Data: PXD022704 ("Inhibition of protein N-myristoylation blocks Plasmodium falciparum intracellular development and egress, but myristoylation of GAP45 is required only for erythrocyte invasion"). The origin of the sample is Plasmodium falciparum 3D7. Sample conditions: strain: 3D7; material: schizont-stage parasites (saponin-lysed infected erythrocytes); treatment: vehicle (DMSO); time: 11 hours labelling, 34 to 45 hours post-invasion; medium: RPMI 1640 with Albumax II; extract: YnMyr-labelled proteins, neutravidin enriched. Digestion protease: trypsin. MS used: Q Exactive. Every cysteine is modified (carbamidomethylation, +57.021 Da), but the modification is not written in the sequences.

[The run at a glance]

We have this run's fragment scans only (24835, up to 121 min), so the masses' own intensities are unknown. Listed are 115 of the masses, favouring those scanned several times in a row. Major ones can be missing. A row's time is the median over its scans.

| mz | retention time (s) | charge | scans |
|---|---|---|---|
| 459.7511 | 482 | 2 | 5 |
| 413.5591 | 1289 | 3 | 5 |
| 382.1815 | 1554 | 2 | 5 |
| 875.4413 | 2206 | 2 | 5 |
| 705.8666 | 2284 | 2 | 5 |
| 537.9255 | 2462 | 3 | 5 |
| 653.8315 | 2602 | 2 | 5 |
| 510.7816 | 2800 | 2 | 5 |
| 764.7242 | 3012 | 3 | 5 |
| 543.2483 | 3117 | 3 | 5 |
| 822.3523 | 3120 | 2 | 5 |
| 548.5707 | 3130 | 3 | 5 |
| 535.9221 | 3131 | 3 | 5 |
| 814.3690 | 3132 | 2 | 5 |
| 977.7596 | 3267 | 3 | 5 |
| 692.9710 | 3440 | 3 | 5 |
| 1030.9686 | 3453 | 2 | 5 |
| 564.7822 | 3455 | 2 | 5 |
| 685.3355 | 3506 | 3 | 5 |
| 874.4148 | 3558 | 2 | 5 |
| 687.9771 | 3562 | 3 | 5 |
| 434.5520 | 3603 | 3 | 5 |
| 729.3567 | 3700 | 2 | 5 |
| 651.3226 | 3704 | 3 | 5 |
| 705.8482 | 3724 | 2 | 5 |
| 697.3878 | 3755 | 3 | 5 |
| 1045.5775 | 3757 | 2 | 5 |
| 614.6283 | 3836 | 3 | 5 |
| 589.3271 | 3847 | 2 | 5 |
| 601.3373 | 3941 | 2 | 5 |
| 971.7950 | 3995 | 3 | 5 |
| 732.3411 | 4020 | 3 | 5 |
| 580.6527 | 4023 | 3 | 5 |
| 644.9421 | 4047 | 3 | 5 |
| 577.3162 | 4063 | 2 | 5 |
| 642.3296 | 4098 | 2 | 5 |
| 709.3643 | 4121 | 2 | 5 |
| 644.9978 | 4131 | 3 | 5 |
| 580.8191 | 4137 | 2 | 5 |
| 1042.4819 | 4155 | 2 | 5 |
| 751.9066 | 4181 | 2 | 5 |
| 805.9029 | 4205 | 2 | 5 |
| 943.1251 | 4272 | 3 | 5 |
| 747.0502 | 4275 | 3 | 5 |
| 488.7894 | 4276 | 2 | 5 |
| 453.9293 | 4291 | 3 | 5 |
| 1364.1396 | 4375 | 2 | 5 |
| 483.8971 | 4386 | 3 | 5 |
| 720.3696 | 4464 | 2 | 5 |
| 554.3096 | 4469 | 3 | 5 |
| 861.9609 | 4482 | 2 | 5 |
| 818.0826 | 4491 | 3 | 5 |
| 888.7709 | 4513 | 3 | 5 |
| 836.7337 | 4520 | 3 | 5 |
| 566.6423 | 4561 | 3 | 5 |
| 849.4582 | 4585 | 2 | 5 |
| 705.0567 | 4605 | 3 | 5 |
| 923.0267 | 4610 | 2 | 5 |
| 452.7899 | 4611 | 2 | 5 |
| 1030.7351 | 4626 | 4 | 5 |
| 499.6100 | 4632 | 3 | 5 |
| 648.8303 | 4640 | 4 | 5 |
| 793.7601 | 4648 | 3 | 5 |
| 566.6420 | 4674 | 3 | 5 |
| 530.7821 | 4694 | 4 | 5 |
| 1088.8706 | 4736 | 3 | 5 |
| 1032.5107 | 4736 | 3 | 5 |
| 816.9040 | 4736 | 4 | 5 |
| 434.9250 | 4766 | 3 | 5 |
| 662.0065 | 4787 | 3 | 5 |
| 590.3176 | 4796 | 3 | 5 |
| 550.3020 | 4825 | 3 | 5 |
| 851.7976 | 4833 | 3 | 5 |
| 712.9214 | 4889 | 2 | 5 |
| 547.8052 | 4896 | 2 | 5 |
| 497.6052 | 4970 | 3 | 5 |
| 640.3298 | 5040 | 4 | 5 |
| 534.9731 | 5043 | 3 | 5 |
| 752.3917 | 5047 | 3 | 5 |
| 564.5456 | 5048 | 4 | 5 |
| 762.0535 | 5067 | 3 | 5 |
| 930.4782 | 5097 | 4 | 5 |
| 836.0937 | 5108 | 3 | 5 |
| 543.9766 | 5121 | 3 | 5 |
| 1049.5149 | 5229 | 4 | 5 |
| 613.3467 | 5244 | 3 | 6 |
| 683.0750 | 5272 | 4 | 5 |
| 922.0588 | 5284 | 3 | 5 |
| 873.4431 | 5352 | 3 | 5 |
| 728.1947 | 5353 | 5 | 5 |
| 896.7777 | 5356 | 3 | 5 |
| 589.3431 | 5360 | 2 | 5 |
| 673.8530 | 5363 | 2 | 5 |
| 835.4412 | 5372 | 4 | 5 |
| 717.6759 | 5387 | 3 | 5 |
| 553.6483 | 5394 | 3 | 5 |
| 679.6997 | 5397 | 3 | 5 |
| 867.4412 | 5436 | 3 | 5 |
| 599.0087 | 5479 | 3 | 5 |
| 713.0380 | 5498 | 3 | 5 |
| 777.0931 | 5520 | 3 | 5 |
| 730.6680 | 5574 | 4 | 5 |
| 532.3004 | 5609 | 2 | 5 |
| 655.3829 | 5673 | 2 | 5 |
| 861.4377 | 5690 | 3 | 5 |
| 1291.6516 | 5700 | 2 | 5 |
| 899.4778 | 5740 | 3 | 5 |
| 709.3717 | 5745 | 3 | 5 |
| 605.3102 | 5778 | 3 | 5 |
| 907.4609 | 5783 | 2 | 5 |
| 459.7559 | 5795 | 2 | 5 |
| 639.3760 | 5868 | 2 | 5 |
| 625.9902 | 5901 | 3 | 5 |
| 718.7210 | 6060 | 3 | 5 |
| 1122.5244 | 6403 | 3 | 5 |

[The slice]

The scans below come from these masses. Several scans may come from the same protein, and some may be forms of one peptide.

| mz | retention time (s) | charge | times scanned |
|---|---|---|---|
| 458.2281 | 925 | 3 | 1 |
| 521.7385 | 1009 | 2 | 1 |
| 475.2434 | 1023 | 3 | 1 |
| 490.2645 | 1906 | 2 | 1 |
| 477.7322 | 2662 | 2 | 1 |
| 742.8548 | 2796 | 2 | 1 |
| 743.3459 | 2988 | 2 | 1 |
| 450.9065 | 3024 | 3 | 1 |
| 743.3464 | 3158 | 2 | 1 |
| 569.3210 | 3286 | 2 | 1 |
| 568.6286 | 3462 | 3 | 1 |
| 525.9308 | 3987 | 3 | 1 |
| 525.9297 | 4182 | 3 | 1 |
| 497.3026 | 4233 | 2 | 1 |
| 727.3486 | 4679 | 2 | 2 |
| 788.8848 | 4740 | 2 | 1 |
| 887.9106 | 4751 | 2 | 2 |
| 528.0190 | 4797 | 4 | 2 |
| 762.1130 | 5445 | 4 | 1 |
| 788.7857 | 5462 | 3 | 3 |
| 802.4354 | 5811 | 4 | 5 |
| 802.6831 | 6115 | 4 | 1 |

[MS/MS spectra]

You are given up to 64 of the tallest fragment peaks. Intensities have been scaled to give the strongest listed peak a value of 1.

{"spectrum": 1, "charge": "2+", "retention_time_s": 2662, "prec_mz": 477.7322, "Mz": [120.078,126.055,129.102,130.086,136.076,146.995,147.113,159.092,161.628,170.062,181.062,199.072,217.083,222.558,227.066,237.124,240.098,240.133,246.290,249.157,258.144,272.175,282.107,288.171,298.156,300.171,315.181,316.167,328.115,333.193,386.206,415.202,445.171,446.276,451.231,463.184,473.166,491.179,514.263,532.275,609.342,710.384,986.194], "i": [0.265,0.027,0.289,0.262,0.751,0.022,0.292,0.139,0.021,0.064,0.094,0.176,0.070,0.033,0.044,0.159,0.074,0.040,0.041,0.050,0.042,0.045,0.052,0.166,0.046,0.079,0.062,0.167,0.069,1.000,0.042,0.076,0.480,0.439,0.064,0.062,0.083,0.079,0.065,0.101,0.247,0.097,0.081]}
Putative peptide: EDTYIWK
ID confidence: confident
Peak annotations: 333.193 (y2), 136.076 (imm. Y), 446.276 (y3), 147.113 (y1), 129.102 (y1-18), 130.086 (y1-17), 609.342 (y4), 316.167 (y2-17), 159.092 (imm. W), 710.384 (y5), 300.171 (int IW), 491.179 (b4-18), 217.083 (a2), 328.115 (b3-18), 315.181 (y2-18), 272.175 (int IW-28), 227.066 (b2-18)

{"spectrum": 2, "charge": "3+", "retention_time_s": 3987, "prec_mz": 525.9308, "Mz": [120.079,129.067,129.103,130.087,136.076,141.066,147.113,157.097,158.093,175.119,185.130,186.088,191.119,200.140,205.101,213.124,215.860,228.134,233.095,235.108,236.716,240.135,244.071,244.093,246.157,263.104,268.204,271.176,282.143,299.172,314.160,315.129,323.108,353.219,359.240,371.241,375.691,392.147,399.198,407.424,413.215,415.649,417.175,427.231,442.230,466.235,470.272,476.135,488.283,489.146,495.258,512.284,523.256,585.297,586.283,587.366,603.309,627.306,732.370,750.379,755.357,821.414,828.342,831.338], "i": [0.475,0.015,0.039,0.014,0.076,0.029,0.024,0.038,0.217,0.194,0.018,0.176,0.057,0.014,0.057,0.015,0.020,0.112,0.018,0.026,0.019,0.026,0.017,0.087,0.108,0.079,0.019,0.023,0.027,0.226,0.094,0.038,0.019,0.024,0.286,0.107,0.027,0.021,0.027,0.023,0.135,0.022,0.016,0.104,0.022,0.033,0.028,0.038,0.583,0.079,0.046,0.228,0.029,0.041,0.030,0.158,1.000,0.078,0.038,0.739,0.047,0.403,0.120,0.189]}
Putative peptide: NAINVDQAFDEIAR
ID confidence: confident
Peak annotations: 603.309 (y5), 750.379 (y6), 488.283 (y4), 120.079 (imm. F), 821.414 (y7), 359.240 (y3), 512.284 (b5), 299.172 (b3), 158.093 (a2), 175.119 (y1), 186.088 (b2), 413.215 (b4), 228.134 (int IN), 246.157 (y2), 244.093 (int DQ), 263.104 (int FD), 627.306 (b6), 495.258 (b5-17), 585.297 (y5-18), 732.370 (y6-18), 315.129 (int DQA), 466.235 (y8-18(2+)), 586.283 (y5-17), 470.272 (y4-18), 375.691 (y6(2+)), 282.143 (b3-17), 235.108 (int FD-28), 271.176 (a3), 442.230 (int INVD), 392.147 (int FDE), 185.130 (int AI), 200.140 (int IN-28)

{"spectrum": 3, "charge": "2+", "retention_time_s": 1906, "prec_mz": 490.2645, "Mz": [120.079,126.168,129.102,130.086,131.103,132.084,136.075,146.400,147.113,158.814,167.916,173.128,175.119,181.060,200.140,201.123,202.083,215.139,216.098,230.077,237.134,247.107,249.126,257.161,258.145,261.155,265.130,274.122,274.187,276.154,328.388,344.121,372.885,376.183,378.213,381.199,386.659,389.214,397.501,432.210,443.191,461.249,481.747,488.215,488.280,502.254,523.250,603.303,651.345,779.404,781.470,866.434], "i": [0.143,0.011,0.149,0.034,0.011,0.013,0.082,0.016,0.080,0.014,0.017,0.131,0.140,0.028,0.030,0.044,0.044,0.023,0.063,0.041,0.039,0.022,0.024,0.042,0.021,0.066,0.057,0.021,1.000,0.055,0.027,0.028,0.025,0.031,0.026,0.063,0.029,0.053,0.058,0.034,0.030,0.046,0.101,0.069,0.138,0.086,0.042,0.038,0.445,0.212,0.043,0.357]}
Putative peptide: ISQYVDVR
ID confidence: confident
Peak annotations: 274.187 (y2), 651.345 (y5), 866.434 (y7), 779.404 (y6), 175.119 (y1), 488.280 (y4), 173.128 (a2), 481.747 (parent-17(2+)), 136.075 (imm. Y), 216.098 (int SQ), 381.199 (y6-18(2+)), 389.214 (y3), 201.123 (b2), 257.161 (y2-17)

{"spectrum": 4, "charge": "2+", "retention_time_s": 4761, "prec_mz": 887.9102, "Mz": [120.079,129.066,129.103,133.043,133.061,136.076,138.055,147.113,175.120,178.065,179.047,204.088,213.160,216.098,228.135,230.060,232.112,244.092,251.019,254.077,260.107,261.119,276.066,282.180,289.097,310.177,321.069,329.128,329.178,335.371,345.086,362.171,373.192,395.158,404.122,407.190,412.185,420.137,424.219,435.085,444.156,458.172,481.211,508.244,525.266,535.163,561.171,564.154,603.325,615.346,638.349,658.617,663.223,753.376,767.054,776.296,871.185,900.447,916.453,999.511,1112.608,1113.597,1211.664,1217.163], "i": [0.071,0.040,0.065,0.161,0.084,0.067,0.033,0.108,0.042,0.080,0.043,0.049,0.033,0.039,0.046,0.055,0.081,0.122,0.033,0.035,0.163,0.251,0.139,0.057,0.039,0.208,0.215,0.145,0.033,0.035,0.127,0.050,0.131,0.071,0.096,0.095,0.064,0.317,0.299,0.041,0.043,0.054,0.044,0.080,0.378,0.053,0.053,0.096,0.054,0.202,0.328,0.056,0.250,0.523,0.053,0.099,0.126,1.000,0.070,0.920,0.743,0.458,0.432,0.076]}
Putative peptide: GADCCVLVFDLTNYK
ID confidence: confident
Peak annotations: 900.447 (y7), 999.511 (y8), 1112.608 (y9), 753.376 (y6), 1211.664 (y10), 525.266 (y4), 638.349 (y5), 420.137 (int CCV), 424.219 (y3), 663.223 (b6), 321.069 (int CC), 310.177 (y2), 260.107 (int CV), 133.043 (imm. C(cam)), 276.066 (int DC), 373.192 (int CVL), 244.092 (b3), 147.113 (y1), 404.122 (b4), 564.154 (b5), 407.190 (y3-17), 232.112 (int CV-28), 508.244 (y4-17), 120.079 (imm. F), 136.076 (imm. Y), 129.103 (y1-18), 535.163 (int DCCV), 362.171 (int VFD), 129.066 (b2), 216.098 (a3), 213.160 (int VL)

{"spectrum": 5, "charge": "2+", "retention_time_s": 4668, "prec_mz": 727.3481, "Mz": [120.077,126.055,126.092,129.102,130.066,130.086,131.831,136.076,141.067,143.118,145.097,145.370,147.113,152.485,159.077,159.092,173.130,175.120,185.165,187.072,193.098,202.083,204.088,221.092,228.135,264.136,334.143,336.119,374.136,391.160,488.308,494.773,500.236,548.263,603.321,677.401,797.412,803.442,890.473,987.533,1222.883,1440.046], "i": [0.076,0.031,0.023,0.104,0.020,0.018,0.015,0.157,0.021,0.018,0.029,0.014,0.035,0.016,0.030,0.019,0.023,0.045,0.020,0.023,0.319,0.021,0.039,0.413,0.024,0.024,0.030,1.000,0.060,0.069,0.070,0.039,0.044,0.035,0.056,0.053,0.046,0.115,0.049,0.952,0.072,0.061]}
Putative peptide: GYDMPSSLDDLLK
ID confidence: confident
Peak annotations: 336.119 (b3), 987.533 (y9), 221.092 (b2), 193.098 (a2), 136.076 (imm. Y), 803.442 (y7), 129.102 (y1-18), 488.308 (y4), 890.473 (y8), 500.236 (int PSSLD), 147.113 (y1), 130.086 (y1-17)

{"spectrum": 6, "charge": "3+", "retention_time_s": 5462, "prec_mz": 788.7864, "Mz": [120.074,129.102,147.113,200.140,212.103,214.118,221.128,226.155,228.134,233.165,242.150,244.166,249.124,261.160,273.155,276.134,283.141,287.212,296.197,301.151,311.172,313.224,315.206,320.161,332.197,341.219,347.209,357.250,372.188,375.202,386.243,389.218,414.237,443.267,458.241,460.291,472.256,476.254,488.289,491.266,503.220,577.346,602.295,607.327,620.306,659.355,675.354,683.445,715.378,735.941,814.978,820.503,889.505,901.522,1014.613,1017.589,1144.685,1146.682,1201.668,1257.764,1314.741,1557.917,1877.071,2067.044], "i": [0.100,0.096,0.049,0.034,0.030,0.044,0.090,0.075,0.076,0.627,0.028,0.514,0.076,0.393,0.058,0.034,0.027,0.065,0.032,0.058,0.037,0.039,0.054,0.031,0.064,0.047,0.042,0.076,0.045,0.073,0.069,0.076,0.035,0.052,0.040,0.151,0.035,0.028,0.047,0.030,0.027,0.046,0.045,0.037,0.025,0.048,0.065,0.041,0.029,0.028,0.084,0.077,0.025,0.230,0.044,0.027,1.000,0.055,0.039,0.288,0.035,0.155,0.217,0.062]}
Putative peptide: FLAGVTFASGGVLPNIHNVLLPK
ID confidence: confident
Peak annotations: 1144.685 (y10), 233.165 (a2), 244.166 (y2), 261.160 (b2), 1257.764 (y11), 1877.071 (y18), 1557.917 (y15), 460.291 (a5), 129.102 (y1-18), 221.128 (int TF-28), 814.978 (y16(2+)), 820.503 (y7), 228.134 (int NI), 249.124 (int TF), 357.250 (y3), 389.218 (b4), 226.155 (y2-18), 675.354 (int PNIHNV), 332.197 (b3), 301.151 (int SGGV), 147.113 (y1), 341.219 (int LAGV), 488.289 (b5), 214.118 (int NV), 683.445 (y6), 200.140 (int NI-28), 320.161 (int TFA), 212.103 (int PN), 735.941 (y14(2+)), 242.150 (int LAG)

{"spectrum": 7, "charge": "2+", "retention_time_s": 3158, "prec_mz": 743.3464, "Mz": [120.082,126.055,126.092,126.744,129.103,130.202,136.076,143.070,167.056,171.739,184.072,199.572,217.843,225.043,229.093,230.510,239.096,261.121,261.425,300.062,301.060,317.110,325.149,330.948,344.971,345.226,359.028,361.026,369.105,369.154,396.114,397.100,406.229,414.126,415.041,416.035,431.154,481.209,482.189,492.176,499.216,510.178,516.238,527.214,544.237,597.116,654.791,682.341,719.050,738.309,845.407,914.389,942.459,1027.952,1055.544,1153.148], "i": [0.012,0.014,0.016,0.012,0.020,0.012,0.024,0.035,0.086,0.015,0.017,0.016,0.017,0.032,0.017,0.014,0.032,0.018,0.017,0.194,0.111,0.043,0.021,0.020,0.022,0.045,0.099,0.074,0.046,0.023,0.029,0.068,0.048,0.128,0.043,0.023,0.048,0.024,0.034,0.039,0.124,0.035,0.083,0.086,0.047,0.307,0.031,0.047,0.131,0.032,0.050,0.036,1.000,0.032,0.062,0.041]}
Putative peptide: SNN(+0.98)NIPYFETSAK
ID confidence: tentative
Runners-up: SN(+0.98)NNIPYFETSAK (tentative)
The site of the modification is ambiguous.
Peak annotations, assuming the first: 942.459 (y8), 414.126 (b4-17), 527.214 (b5-17), 1055.544 (y9), 845.407 (y7), 406.229 (y4), 431.154 (b4), 544.237 (b5), 682.341 (y6), 317.110 (b3), 136.076 (imm. Y), 129.103 (y1-18), 184.072 (b2-18), 120.082 (imm. F)

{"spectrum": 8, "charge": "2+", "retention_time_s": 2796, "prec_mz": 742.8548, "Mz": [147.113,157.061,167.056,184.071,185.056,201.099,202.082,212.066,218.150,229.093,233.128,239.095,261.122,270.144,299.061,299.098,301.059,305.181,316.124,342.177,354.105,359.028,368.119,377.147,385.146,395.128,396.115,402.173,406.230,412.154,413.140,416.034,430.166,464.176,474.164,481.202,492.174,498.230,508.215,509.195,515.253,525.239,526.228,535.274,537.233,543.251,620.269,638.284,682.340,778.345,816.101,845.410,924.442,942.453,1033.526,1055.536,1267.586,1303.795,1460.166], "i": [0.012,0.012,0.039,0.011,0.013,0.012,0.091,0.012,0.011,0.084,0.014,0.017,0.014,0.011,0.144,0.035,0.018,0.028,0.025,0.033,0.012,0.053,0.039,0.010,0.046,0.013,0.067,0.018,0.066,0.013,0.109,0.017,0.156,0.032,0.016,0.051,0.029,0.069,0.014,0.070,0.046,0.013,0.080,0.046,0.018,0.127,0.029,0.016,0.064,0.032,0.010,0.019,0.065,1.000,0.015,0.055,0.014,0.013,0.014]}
Putative peptide: SNNNIPYFETSAK
ID confidence: confident
Peak annotations: 942.453 (y8), 430.166 (b4), 543.251 (b5), 413.140 (b4-17), 202.082 (b2), 229.093 (int NN), 526.228 (b5-17), 406.230 (y4), 924.442 (y8-18), 682.340 (y6), 1055.536 (y9), 535.274 (y5), 515.253 (a5), 299.098 (b3-17), 342.177 (int NNI), 305.181 (y3), 316.124 (b3), 845.410 (y7), 537.233 (int PYFE), 402.173 (a4), 638.284 (int PYFET), 233.128 (int PY-28), 261.122 (int PY), 185.056 (b2-17), 525.239 (b5-18), 412.154 (b4-18), 147.113 (y1), 201.099 (int NN-28), 184.071 (b2-18), 218.150 (y2)

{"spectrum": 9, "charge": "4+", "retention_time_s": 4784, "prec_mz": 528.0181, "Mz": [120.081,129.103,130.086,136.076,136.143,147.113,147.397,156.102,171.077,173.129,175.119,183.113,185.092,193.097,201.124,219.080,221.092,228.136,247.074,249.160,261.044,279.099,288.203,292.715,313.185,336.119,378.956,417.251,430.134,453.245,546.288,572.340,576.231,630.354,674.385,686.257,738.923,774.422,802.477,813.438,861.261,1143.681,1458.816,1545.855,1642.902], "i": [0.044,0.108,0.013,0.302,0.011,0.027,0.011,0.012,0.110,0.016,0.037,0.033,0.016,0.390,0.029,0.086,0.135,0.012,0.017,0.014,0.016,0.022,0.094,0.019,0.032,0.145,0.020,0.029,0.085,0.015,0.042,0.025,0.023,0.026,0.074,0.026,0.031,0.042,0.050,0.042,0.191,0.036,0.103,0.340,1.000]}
Compared with scan 5, the neutral mass is about 655.36 Da heavier. Recurring here: scan 5's b2 and b3. Shifted by that mass: scan 5's y1 to 802.477 (y6 here), y4 to 1143.681 (y9 here), y7 to 1458.816 (y12 here), y8 to 1545.855 (y13 here), y9 to 1642.902 (y14 here).
Putative peptide: GYDMPSSLDDLLKKEEIR
ID confidence: confident
Peak annotations: 1642.902 (y14), 193.097 (a2), 1545.855 (y13), 136.076 (imm. Y), 336.119 (b3), 221.092 (b2), 1458.816 (y12), 288.203 (y2), 219.080 (int DM-28), 674.385 (y5), 802.477 (y6), 813.438 (y14-17(2+)), 546.288 (y4), 175.119 (y1), 1143.681 (y9), 183.113 (int SL-18), 201.124 (int SL), 572.340 (y9(2+)), 279.099 (int YD), 247.074 (int DM), 185.092 (int PS), 173.129 (int SL-28)

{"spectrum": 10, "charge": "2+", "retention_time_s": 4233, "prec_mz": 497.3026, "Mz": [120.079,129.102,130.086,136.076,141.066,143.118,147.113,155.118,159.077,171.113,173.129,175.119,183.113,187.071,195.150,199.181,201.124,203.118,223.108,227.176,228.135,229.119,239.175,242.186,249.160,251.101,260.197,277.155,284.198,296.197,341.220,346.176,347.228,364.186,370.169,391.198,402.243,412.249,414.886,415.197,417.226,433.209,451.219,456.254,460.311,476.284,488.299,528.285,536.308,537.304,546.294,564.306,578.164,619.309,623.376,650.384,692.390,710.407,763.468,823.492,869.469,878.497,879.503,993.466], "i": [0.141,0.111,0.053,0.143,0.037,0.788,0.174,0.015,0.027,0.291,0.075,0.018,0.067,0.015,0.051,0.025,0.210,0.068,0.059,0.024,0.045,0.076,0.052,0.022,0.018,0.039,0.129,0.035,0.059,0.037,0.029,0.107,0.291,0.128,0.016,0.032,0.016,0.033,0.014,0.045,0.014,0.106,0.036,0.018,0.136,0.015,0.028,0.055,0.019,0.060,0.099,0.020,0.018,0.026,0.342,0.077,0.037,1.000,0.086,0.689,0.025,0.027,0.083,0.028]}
Putative peptide: GLLSYLSLK
ID confidence: confident
Peak annotations: 710.407 (y6), 143.118 (a2), 823.492 (y7), 623.376 (y5), 171.113 (b2), 347.228 (y3), 201.124 (int LS), 147.113 (y1), 136.076 (imm. Y), 460.311 (y4), 260.197 (y2), 364.186 (int LSY), 129.102 (y1-18), 346.176 (int LSY-18), 173.129 (int LS-28), 183.113 (int LS-18), 284.198 (b3), 223.108 (int SY-28), 130.086 (y1-17), 251.101 (int SY), 451.219 (int SYLS), 277.155 (int YL), 412.249 (y7(2+)), 488.299 (parent-18(2+)), 199.181 (int LL-28), 227.176 (int LL), 242.186 (y2-18), 249.160 (int YL-28)

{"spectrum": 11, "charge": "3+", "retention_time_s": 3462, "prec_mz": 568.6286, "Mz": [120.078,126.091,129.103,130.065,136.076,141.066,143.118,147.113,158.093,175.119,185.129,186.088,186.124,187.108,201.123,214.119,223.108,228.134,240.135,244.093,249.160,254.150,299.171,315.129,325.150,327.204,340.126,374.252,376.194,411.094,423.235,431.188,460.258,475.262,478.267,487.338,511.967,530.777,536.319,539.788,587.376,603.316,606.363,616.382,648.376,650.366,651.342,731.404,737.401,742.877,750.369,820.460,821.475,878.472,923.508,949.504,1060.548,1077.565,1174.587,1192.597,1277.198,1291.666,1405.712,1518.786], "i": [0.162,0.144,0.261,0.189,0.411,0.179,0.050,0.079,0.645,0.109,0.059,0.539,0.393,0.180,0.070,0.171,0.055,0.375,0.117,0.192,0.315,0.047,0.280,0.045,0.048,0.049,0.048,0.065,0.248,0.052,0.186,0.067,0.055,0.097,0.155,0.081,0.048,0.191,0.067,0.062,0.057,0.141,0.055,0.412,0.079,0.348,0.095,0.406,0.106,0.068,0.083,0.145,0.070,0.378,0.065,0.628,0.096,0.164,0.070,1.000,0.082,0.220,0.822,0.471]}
Against scan 2, the neutral mass is about 128.09 Da heavier. Recurring here: that scan's b2 and b3. Moved by the same mass: scan 2's y2 to 374.252 (y3 here), y3 to 487.338 (y4 here), y4 to 616.382 (y5 here), y5 to 731.404 (y6 here), y6 to 878.472 (y7 here).
Putative peptide: NAINVDQAFDEIARK
ID confidence: confident
Peak annotations: 1192.597 (y10), 1405.712 (y12), 158.093 (a2), 949.504 (y8), 186.088 (b2), 1518.786 (y13), 616.382 (y5), 731.404 (y6), 186.124 (int NV-28), 878.472 (y7), 228.134 (int IN), 299.171 (b3), 129.103 (y1-18), 1291.666 (y11), 244.093 (int DQ), 530.777 (y9-17(2+)), 214.119 (int NV), 1077.565 (y9), 120.078 (imm. F), 475.262 (y8(2+)), 1060.548 (y9-17), 487.338 (y4), 147.113 (y1), 1174.587 (y10-18), 374.252 (y3), 185.129 (int AI), 327.204 (int INV), 315.129 (int DQA)

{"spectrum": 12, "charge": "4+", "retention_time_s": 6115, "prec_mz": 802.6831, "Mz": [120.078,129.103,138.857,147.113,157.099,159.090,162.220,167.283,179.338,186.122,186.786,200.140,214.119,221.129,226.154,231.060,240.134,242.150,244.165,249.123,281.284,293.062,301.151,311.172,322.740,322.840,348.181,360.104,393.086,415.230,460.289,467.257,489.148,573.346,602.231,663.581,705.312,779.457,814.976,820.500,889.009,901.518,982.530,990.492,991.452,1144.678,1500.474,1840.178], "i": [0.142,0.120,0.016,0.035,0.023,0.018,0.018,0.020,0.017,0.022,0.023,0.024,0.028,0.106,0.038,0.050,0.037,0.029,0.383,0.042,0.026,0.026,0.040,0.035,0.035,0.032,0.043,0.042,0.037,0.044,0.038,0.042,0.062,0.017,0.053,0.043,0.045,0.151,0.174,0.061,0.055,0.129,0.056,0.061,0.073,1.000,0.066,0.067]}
Compared with scan 6, the neutral mass is about 843.37 Da heavier. Recurring here: scan 6's y1, y2, y7, y10 and y16(2+).
Putative peptide: N(+0.98)DEELNKFLAGVTFASGGVLPNIHNVLLPK
ID confidence: fairly confident
Peak annotations: 1144.678 (y10), 244.165 (y2), 814.976 (y16(2+)), 779.457 (y15(2+)), 120.078 (imm. F), 129.103 (y1-18), 221.129 (int TF-28), 489.148 (b4), 820.500 (y7), 602.231 (b5), 231.060 (b2), 360.104 (b3), 249.123 (int TF), 301.151 (int SGGV), 460.289 (int KFLA), 226.154 (y2-18), 147.113 (y1), 242.150 (int LAG), 214.119 (int NV), 157.099 (int GV), 186.122 (int NV-28)

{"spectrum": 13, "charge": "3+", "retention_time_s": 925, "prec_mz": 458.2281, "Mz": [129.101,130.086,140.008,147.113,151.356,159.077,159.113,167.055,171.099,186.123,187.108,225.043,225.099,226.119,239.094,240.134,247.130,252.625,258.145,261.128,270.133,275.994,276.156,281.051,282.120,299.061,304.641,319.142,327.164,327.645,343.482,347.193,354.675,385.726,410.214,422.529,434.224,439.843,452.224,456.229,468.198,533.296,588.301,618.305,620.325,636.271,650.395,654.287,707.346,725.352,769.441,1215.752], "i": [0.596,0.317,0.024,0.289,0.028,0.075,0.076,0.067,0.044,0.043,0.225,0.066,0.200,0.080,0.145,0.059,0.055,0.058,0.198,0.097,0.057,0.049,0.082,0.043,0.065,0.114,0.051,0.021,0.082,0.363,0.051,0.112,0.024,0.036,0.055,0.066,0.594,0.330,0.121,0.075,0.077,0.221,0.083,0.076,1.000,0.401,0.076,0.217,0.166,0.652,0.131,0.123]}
Putative peptide: HSGKEDVSVSAEK
ID confidence: confident
Peak annotations: 620.325 (y6), 129.101 (y1-18), 434.224 (y4), 636.271 (b6-18), 327.645 (b6(2+)), 130.086 (y1-17), 147.113 (y1), 187.108 (int VS), 533.296 (y5), 654.287 (b6), 225.099 (b2), 258.145 (y2-18), 452.224 (parent-18(3+)), 347.193 (y3), 261.128 (b5-18(2+)), 276.156 (y2), 618.305 (y12(2+)), 159.113 (int VS-28), 159.077 (int SA), 282.120 (b3), 270.133 (b5(2+)), 410.214 (b4), 186.123 (int GK)

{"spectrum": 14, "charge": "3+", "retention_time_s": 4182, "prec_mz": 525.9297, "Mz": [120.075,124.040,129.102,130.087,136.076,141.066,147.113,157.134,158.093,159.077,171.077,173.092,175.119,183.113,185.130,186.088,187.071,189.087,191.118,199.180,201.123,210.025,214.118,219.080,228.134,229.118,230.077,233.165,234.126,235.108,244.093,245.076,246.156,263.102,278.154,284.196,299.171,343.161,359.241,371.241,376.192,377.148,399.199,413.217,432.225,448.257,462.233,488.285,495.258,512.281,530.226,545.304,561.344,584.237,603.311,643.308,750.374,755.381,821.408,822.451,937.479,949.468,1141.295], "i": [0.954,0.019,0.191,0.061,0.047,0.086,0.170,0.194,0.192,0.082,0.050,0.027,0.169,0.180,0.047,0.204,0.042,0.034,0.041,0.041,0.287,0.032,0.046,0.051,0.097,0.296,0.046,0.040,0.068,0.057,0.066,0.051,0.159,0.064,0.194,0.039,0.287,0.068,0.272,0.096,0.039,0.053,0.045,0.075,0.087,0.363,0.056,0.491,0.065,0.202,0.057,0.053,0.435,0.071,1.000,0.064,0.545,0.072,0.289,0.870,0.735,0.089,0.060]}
Same precursor as scan 2, but 3 min later. Recurring here: scan 2's b5, y1, y2, y3, y4, y5, y6 and y7.
Putative peptide: NAINVDQAFDEIAR
ID confidence: confident
Peak annotations: 603.311 (y5), 750.374 (y6), 488.285 (y4), 821.408 (y7), 299.171 (b3), 359.241 (y3), 186.088 (b2), 512.281 (b5), 158.093 (a2), 175.119 (y1), 246.156 (y2), 949.468 (y8), 413.217 (b4), 755.381 (b7), 495.258 (b5-17)
Another precursor seems to contribute: IDNFLGIMK, 2+, precursor 525.79. Ions: 147.113 (y1), 229.118 (b2), 278.154 (y2), 343.161 (b3), 448.257 (y4), 561.344 (y5), 822.451 (y7), 937.479 (y8)

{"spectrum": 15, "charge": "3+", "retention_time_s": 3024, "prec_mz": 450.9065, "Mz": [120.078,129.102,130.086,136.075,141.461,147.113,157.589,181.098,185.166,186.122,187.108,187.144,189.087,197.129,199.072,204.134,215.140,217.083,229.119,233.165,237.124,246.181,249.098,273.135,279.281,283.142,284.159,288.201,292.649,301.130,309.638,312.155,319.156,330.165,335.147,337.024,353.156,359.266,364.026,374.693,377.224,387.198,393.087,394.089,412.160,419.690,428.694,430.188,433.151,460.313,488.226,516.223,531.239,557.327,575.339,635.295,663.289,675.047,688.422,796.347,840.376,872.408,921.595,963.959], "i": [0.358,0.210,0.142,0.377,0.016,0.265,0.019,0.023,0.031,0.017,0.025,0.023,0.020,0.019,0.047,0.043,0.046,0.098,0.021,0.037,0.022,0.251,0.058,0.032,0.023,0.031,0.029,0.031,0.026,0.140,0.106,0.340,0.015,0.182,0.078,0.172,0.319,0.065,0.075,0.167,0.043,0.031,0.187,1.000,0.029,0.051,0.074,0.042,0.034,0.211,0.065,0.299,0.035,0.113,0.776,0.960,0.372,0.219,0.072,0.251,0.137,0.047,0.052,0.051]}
Putative peptide: SQHYFIDTLVK
ID confidence: confident
Peak annotations: 635.295 (a5), 575.339 (y5), 136.075 (imm. Y), 663.289 (b5), 312.155 (int IDT-18), 353.156 (b3), 516.223 (b4), 147.113 (y1), 246.181 (y2), 460.313 (y4), 129.102 (y1-18), 330.165 (int IDT), 130.086 (y1-17), 557.327 (y5-18), 335.147 (b3-18), 688.422 (y6), 488.226 (a4), 359.266 (y3), 199.072 (b2-17)

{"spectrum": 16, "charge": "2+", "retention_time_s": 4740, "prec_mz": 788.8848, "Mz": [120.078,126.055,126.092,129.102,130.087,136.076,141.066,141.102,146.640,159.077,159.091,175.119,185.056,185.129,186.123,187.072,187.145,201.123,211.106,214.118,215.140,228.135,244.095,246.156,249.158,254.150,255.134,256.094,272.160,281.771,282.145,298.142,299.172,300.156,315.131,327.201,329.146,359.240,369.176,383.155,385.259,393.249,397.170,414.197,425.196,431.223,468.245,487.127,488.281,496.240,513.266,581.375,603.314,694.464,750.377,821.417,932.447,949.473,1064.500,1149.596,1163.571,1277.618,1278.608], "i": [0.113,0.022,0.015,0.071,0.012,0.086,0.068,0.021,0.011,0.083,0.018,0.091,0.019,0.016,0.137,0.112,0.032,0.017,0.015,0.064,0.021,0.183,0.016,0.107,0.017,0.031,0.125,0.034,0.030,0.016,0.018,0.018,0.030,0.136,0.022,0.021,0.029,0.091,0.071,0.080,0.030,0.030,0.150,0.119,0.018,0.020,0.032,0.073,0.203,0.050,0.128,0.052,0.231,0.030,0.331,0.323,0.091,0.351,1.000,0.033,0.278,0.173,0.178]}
Against scan 2, this peptide measures about 0.98 Da heavier. Shared peaks include scan 2's y1, y2, y3, y4, y5, y6 and y7. Moved by the same mass: that scan's b2 to 187.072, b3 to 300.156, b4 to 414.197, b5 to 513.266.
Putative peptide: N(+0.98)AINVDQAFDEIAR
ID confidence: fairly confident
Peak annotations: 1064.500 (y9), 949.473 (y8), 750.377 (y6), 821.417 (y7), 1163.571 (y10), 603.314 (y5), 488.281 (y4), 228.135 (int IN), 1277.618 (y11), 397.170 (b4-17), 186.123 (int NV-28), 300.156 (b3), 513.266 (b5), 414.197 (b4), 120.078 (imm. F), 187.072 (b2), 246.156 (y2), 932.447 (y8-17), 359.240 (y3), 175.119 (y1), 159.077 (a2), 214.118 (int NV), 496.240 (b5-17), 272.160 (a3), 299.172 (int AIN), 329.146 (int NVD), 315.131 (int DQA), 327.201 (int INV), 282.145 (b3-18), 244.095 (int DQ), 185.129 (int AI)

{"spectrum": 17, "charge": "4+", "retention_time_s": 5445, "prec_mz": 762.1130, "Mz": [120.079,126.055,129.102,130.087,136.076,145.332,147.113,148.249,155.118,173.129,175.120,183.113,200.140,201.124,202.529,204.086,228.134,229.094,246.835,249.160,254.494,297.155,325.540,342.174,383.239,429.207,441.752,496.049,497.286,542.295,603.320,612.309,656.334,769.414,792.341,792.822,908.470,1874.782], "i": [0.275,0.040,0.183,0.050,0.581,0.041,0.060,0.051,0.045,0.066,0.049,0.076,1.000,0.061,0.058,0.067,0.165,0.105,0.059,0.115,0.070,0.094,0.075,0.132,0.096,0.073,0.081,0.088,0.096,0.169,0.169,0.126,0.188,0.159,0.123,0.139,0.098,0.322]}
Putative peptide: NISLNNIISSLYEGCENEHMLNDHVK with an M+2 precursor
ID confidence: fairly confident
Peak annotations: 200.140 (a2), 136.076 (imm. Y), 1874.782 (y15), 656.334 (b6), 129.102 (y1-18), 542.295 (b5), 228.134 (b2), 769.414 (b7), 342.174 (int LNN), 612.309 (y5), 229.094 (int NN), 383.239 (y3), 297.155 (b3-18), 183.113 (int IS-18), 429.207 (int SLNN), 173.129 (int IS-28), 201.124 (int IS), 147.113 (y1), 130.087 (y1-17)

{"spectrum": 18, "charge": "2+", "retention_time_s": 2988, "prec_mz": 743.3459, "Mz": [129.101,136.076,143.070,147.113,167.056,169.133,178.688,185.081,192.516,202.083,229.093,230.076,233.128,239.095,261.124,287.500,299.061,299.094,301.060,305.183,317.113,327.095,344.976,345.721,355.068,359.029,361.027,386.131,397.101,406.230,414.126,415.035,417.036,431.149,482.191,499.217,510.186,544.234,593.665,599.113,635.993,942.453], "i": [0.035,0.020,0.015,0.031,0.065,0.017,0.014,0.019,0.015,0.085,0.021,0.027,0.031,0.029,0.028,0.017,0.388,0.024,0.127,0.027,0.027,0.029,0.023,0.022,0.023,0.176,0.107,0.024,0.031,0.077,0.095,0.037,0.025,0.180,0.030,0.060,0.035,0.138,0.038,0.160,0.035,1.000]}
Compared with scan 8, the neutral mass is about 0.98 Da heavier. The peaks in common include scan 8's b2, y1, y3, y4 and y8. Shifted by that mass: scan 8's b3 to 317.113, b4 to 431.149, b5 to 544.234.
Putative peptide: SNN(+0.98)NIPYFETSAK
ID confidence: leaning
Runners-up: SNNN(+0.98)IPYFETSAK (doubtful); SN(+0.98)NNIPYFETSAK (doubtful)
The site of the modification is ambiguous.
Peak annotations, assuming the first: 942.453 (y8), 431.149 (b4), 544.234 (b5), 414.126 (b4-17), 202.083 (b2), 406.230 (y4), 129.101 (y1-18), 147.113 (y1), 233.128 (int PY-28), 261.124 (int PY), 317.113 (b3), 305.183 (y3), 230.076 (int NN(+0.98)), 299.094 (b3-18), 136.076 (imm. Y)

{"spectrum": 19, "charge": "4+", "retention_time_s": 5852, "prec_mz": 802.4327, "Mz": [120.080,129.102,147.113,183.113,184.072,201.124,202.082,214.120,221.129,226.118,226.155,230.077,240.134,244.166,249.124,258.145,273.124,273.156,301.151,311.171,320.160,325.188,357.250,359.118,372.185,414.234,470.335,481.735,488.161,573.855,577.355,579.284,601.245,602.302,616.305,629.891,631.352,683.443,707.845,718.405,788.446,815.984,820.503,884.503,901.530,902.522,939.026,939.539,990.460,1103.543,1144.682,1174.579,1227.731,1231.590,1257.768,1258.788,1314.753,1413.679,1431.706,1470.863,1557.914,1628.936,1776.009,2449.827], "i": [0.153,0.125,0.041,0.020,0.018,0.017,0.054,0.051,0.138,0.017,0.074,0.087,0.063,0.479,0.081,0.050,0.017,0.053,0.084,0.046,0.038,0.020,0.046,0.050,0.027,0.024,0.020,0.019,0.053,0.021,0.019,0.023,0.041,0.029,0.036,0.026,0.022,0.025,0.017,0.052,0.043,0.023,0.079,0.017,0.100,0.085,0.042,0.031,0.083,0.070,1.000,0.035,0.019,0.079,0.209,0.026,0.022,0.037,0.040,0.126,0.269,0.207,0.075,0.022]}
Relative to scan 12, the neutral mass is about 1.00 Da lighter. Recurring here: scan 12's y1, y2, y7 and y10.
Putative peptide: NDEELNKFLAGVTFASGGVLPNIHNVLLPK
ID confidence: confident
Peak annotations: 1144.682 (y10), 244.166 (y2), 1557.914 (y15), 1257.768 (y11), 1628.936 (y16), 120.080 (imm. F), 221.129 (int TF-28), 1470.863 (y14), 129.102 (y1-18), 230.077 (b2), 301.151 (int SGGV), 990.460 (b8), 249.124 (int TF), 1231.590 (b11), 820.503 (y7), 1776.009 (y17), 226.155 (y2-18), 1103.543 (b9), 240.134 (int GVT-18), 202.082 (a2), 488.161 (b4), 214.120 (int NV), 258.145 (int GVT), 359.118 (b3), 357.250 (y3), 939.026 (y18(2+)), 601.245 (b5), 147.113 (y1), 1431.706 (b13), 320.160 (int TFA), 1413.679 (b13-18), 616.305 (b11(2+)), 1174.579 (b10), 683.443 (y6), 579.284 (b10-17(2+)), 325.188 (int LPN), 183.113 (int VT-18), 470.335 (y4), 201.124 (int VT), 707.845 (b13-17(2+))

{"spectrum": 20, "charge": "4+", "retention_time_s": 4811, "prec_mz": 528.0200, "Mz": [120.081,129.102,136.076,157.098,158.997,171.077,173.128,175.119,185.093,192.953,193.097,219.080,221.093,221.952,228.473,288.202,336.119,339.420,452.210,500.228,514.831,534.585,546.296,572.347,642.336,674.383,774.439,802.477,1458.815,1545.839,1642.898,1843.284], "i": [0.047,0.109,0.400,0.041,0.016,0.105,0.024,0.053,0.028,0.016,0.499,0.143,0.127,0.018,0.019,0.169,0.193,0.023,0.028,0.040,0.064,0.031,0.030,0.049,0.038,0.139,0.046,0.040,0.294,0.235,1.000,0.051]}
Same precursor as scan 9 and at about the same time. Recurring here: that scan's y2, y4, y5, y6, y9(2+), y12, y13 and y14.
Putative peptide: GYDMPSSLDDLLKKEEIR
ID confidence: confident
Peak annotations: 1642.898 (y14), 193.097 (a2), 136.076 (imm. Y), 1458.815 (y12), 1545.839 (y13), 336.119 (b3), 288.202 (y2), 674.383 (y5), 221.093 (b2), 514.831 (y8(2+)), 175.119 (y1), 572.347 (y9(2+)), 157.098 (int PS-28), 802.477 (y6), 546.296 (y4), 185.093 (int PS)

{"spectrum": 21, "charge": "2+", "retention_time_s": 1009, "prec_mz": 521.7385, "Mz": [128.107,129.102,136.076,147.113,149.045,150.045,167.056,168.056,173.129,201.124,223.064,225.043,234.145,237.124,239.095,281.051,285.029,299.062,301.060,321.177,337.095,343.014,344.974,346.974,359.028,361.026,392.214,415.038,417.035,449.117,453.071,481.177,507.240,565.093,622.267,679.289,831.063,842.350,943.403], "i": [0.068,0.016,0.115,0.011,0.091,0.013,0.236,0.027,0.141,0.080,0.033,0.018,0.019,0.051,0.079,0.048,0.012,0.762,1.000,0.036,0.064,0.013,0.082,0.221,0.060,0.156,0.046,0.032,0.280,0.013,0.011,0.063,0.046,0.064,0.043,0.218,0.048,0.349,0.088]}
Putative peptide: VTYGDDASSK
ID confidence: confident
Peak annotations: 842.350 (y8), 679.289 (y7), 173.129 (a2), 136.076 (imm. Y), 943.403 (y9), 201.124 (b2), 507.240 (y5), 392.214 (y4), 622.267 (y6), 321.177 (y3), 234.145 (y2), 129.102 (y1-18), 147.113 (y1)

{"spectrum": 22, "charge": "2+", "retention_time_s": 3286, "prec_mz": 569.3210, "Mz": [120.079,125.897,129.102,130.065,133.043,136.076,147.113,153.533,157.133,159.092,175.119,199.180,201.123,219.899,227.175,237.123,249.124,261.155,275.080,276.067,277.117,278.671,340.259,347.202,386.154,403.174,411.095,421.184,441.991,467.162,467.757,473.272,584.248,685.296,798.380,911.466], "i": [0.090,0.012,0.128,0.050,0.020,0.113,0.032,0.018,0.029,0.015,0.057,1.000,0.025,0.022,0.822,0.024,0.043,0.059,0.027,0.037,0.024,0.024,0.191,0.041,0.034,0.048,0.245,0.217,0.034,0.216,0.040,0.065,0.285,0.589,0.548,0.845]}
Putative peptide: ILLLTYCNK
ID confidence: confident
Peak annotations: 199.180 (a2), 911.466 (y7), 227.175 (b2), 685.296 (y5), 798.380 (y6), 584.248 (y4), 421.184 (y3), 340.259 (b3), 129.102 (y1-18), 136.076 (imm. Y), 261.155 (y2), 403.174 (y3-18), 147.113 (y1), 275.080 (int CN), 133.043 (imm. C(cam))

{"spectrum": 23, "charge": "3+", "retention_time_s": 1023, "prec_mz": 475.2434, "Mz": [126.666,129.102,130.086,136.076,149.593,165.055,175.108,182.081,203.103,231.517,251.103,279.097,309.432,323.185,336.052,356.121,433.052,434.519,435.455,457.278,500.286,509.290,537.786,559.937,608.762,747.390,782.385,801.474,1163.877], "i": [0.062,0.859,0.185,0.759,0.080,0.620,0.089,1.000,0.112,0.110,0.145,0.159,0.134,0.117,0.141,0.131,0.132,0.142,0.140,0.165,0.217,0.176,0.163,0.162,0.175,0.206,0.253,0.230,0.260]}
Putative peptide: KSQLKAGTANQDY
ID confidence: fairly confident
Peak annotations: 182.081 (y1), 136.076 (imm. Y), 500.286 (b10(2+)), 457.278 (b4), 279.097 (y2-18)

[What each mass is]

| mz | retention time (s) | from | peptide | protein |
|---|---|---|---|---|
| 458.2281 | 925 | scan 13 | HSGKEDVSVSAEK | Major facilitator superfamily-related transporter, putative (Q8II64) |
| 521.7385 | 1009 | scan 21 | VTYGDDASSK | Major facilitator superfamily-related transporter, putative (Q8II64) |
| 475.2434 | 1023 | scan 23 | KSQLKAGTANQDY | Histone H2A (P40282) |
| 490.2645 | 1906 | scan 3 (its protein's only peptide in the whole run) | ISQYVDVR | Uncharacterized protein (A0A5K1K9E9) (rests on one peptide) |
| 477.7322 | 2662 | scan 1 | EDTYIWK | Major facilitator superfamily-related transporter, putative (Q8II64) |
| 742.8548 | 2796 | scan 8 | SNNNIPYFETSAK | Ras-related protein RAB7 (C0H516) |
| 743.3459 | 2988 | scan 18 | SNN(+0.98)NIPYFETSAK (site uncertain) | Ras-related protein RAB7 (C0H516) |
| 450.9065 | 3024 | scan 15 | SQHYFIDTLVK | Uncharacterized protein (Q8I5Q2) |
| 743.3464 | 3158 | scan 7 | SNN(+0.98)NIPYFETSAK (site uncertain) | Ras-related protein RAB7 (C0H516) |
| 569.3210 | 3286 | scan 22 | ILLLTYCNK | Uncharacterized protein (Q8I5Q2) |
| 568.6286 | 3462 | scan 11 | NAINVDQAFDEIARK | Ras-related protein RAB7 (C0H516) |
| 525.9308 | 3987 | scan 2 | NAINVDQAFDEIAR | Ras-related protein RAB7 (C0H516) |
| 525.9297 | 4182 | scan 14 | NAINVDQAFDEIAR | Ras-related protein RAB7 (C0H516) |
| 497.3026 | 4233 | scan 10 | GLLSYLSLK | Major facilitator superfamily-related transporter, putative (Q8II64) |
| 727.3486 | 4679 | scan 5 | GYDMPSSLDDLLK | Major facilitator superfamily-related transporter, putative (Q8II64) |
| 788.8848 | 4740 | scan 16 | N(+0.98)AINVDQAFDEIAR | Ras-related protein RAB7 (C0H516) |
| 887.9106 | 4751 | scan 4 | GADCCVLVFDLTNYK | Ras-related protein RAB7 (C0H516) |
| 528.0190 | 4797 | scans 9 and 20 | GYDMPSSLDDLLKKEEIR | Major facilitator superfamily-related transporter, putative (Q8II64) |
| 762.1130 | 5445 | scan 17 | NISLNNIISSLYEGCENEHMLNDHVK with an M+2 precursor | Uncharacterized protein (Q8I5Q2) |
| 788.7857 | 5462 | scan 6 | FLAGVTFASGGVLPNIHNVLLPK | Histone H2A (P40282) |
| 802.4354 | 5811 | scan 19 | NDEELNKFLAGVTFASGGVLPNIHNVLLPK | Histone H2A (P40282) |
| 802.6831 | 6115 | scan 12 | N(+0.98)DEELNKFLAGVTFASGGVLPNIHNVLLPK | Histone H2A (P40282) |

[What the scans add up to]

- Scans 1, 5, 9, 10, 13, 20 and 21: 6 peptides of Major facilitator superfamily-related transporter, putative (PF3D7_1129900, Q8II64). These scans cover residues 13-25, 47-73, 117-123 and 600-609 of its 609 residues.
- Scans 2, 4, 7, 8, 11, 14, 16 and 18: 4 peptides of Ras-related protein RAB7 (PF3D7_0903200, C0H516). These scans cover residues 80-94 and 146-173 of its 206 residues.
- Scans 6, 12, 19 and 23: 3 peptides of Histone H2A (P40282). These scans cover residues 90-132 of its 132 residues.
- Scans 15, 17 and 22: 3 peptides of Uncharacterized protein (PF3D7_1215400, Q8I5Q2). These scans cover residues 18-26 and 36-72 of its 616 residues.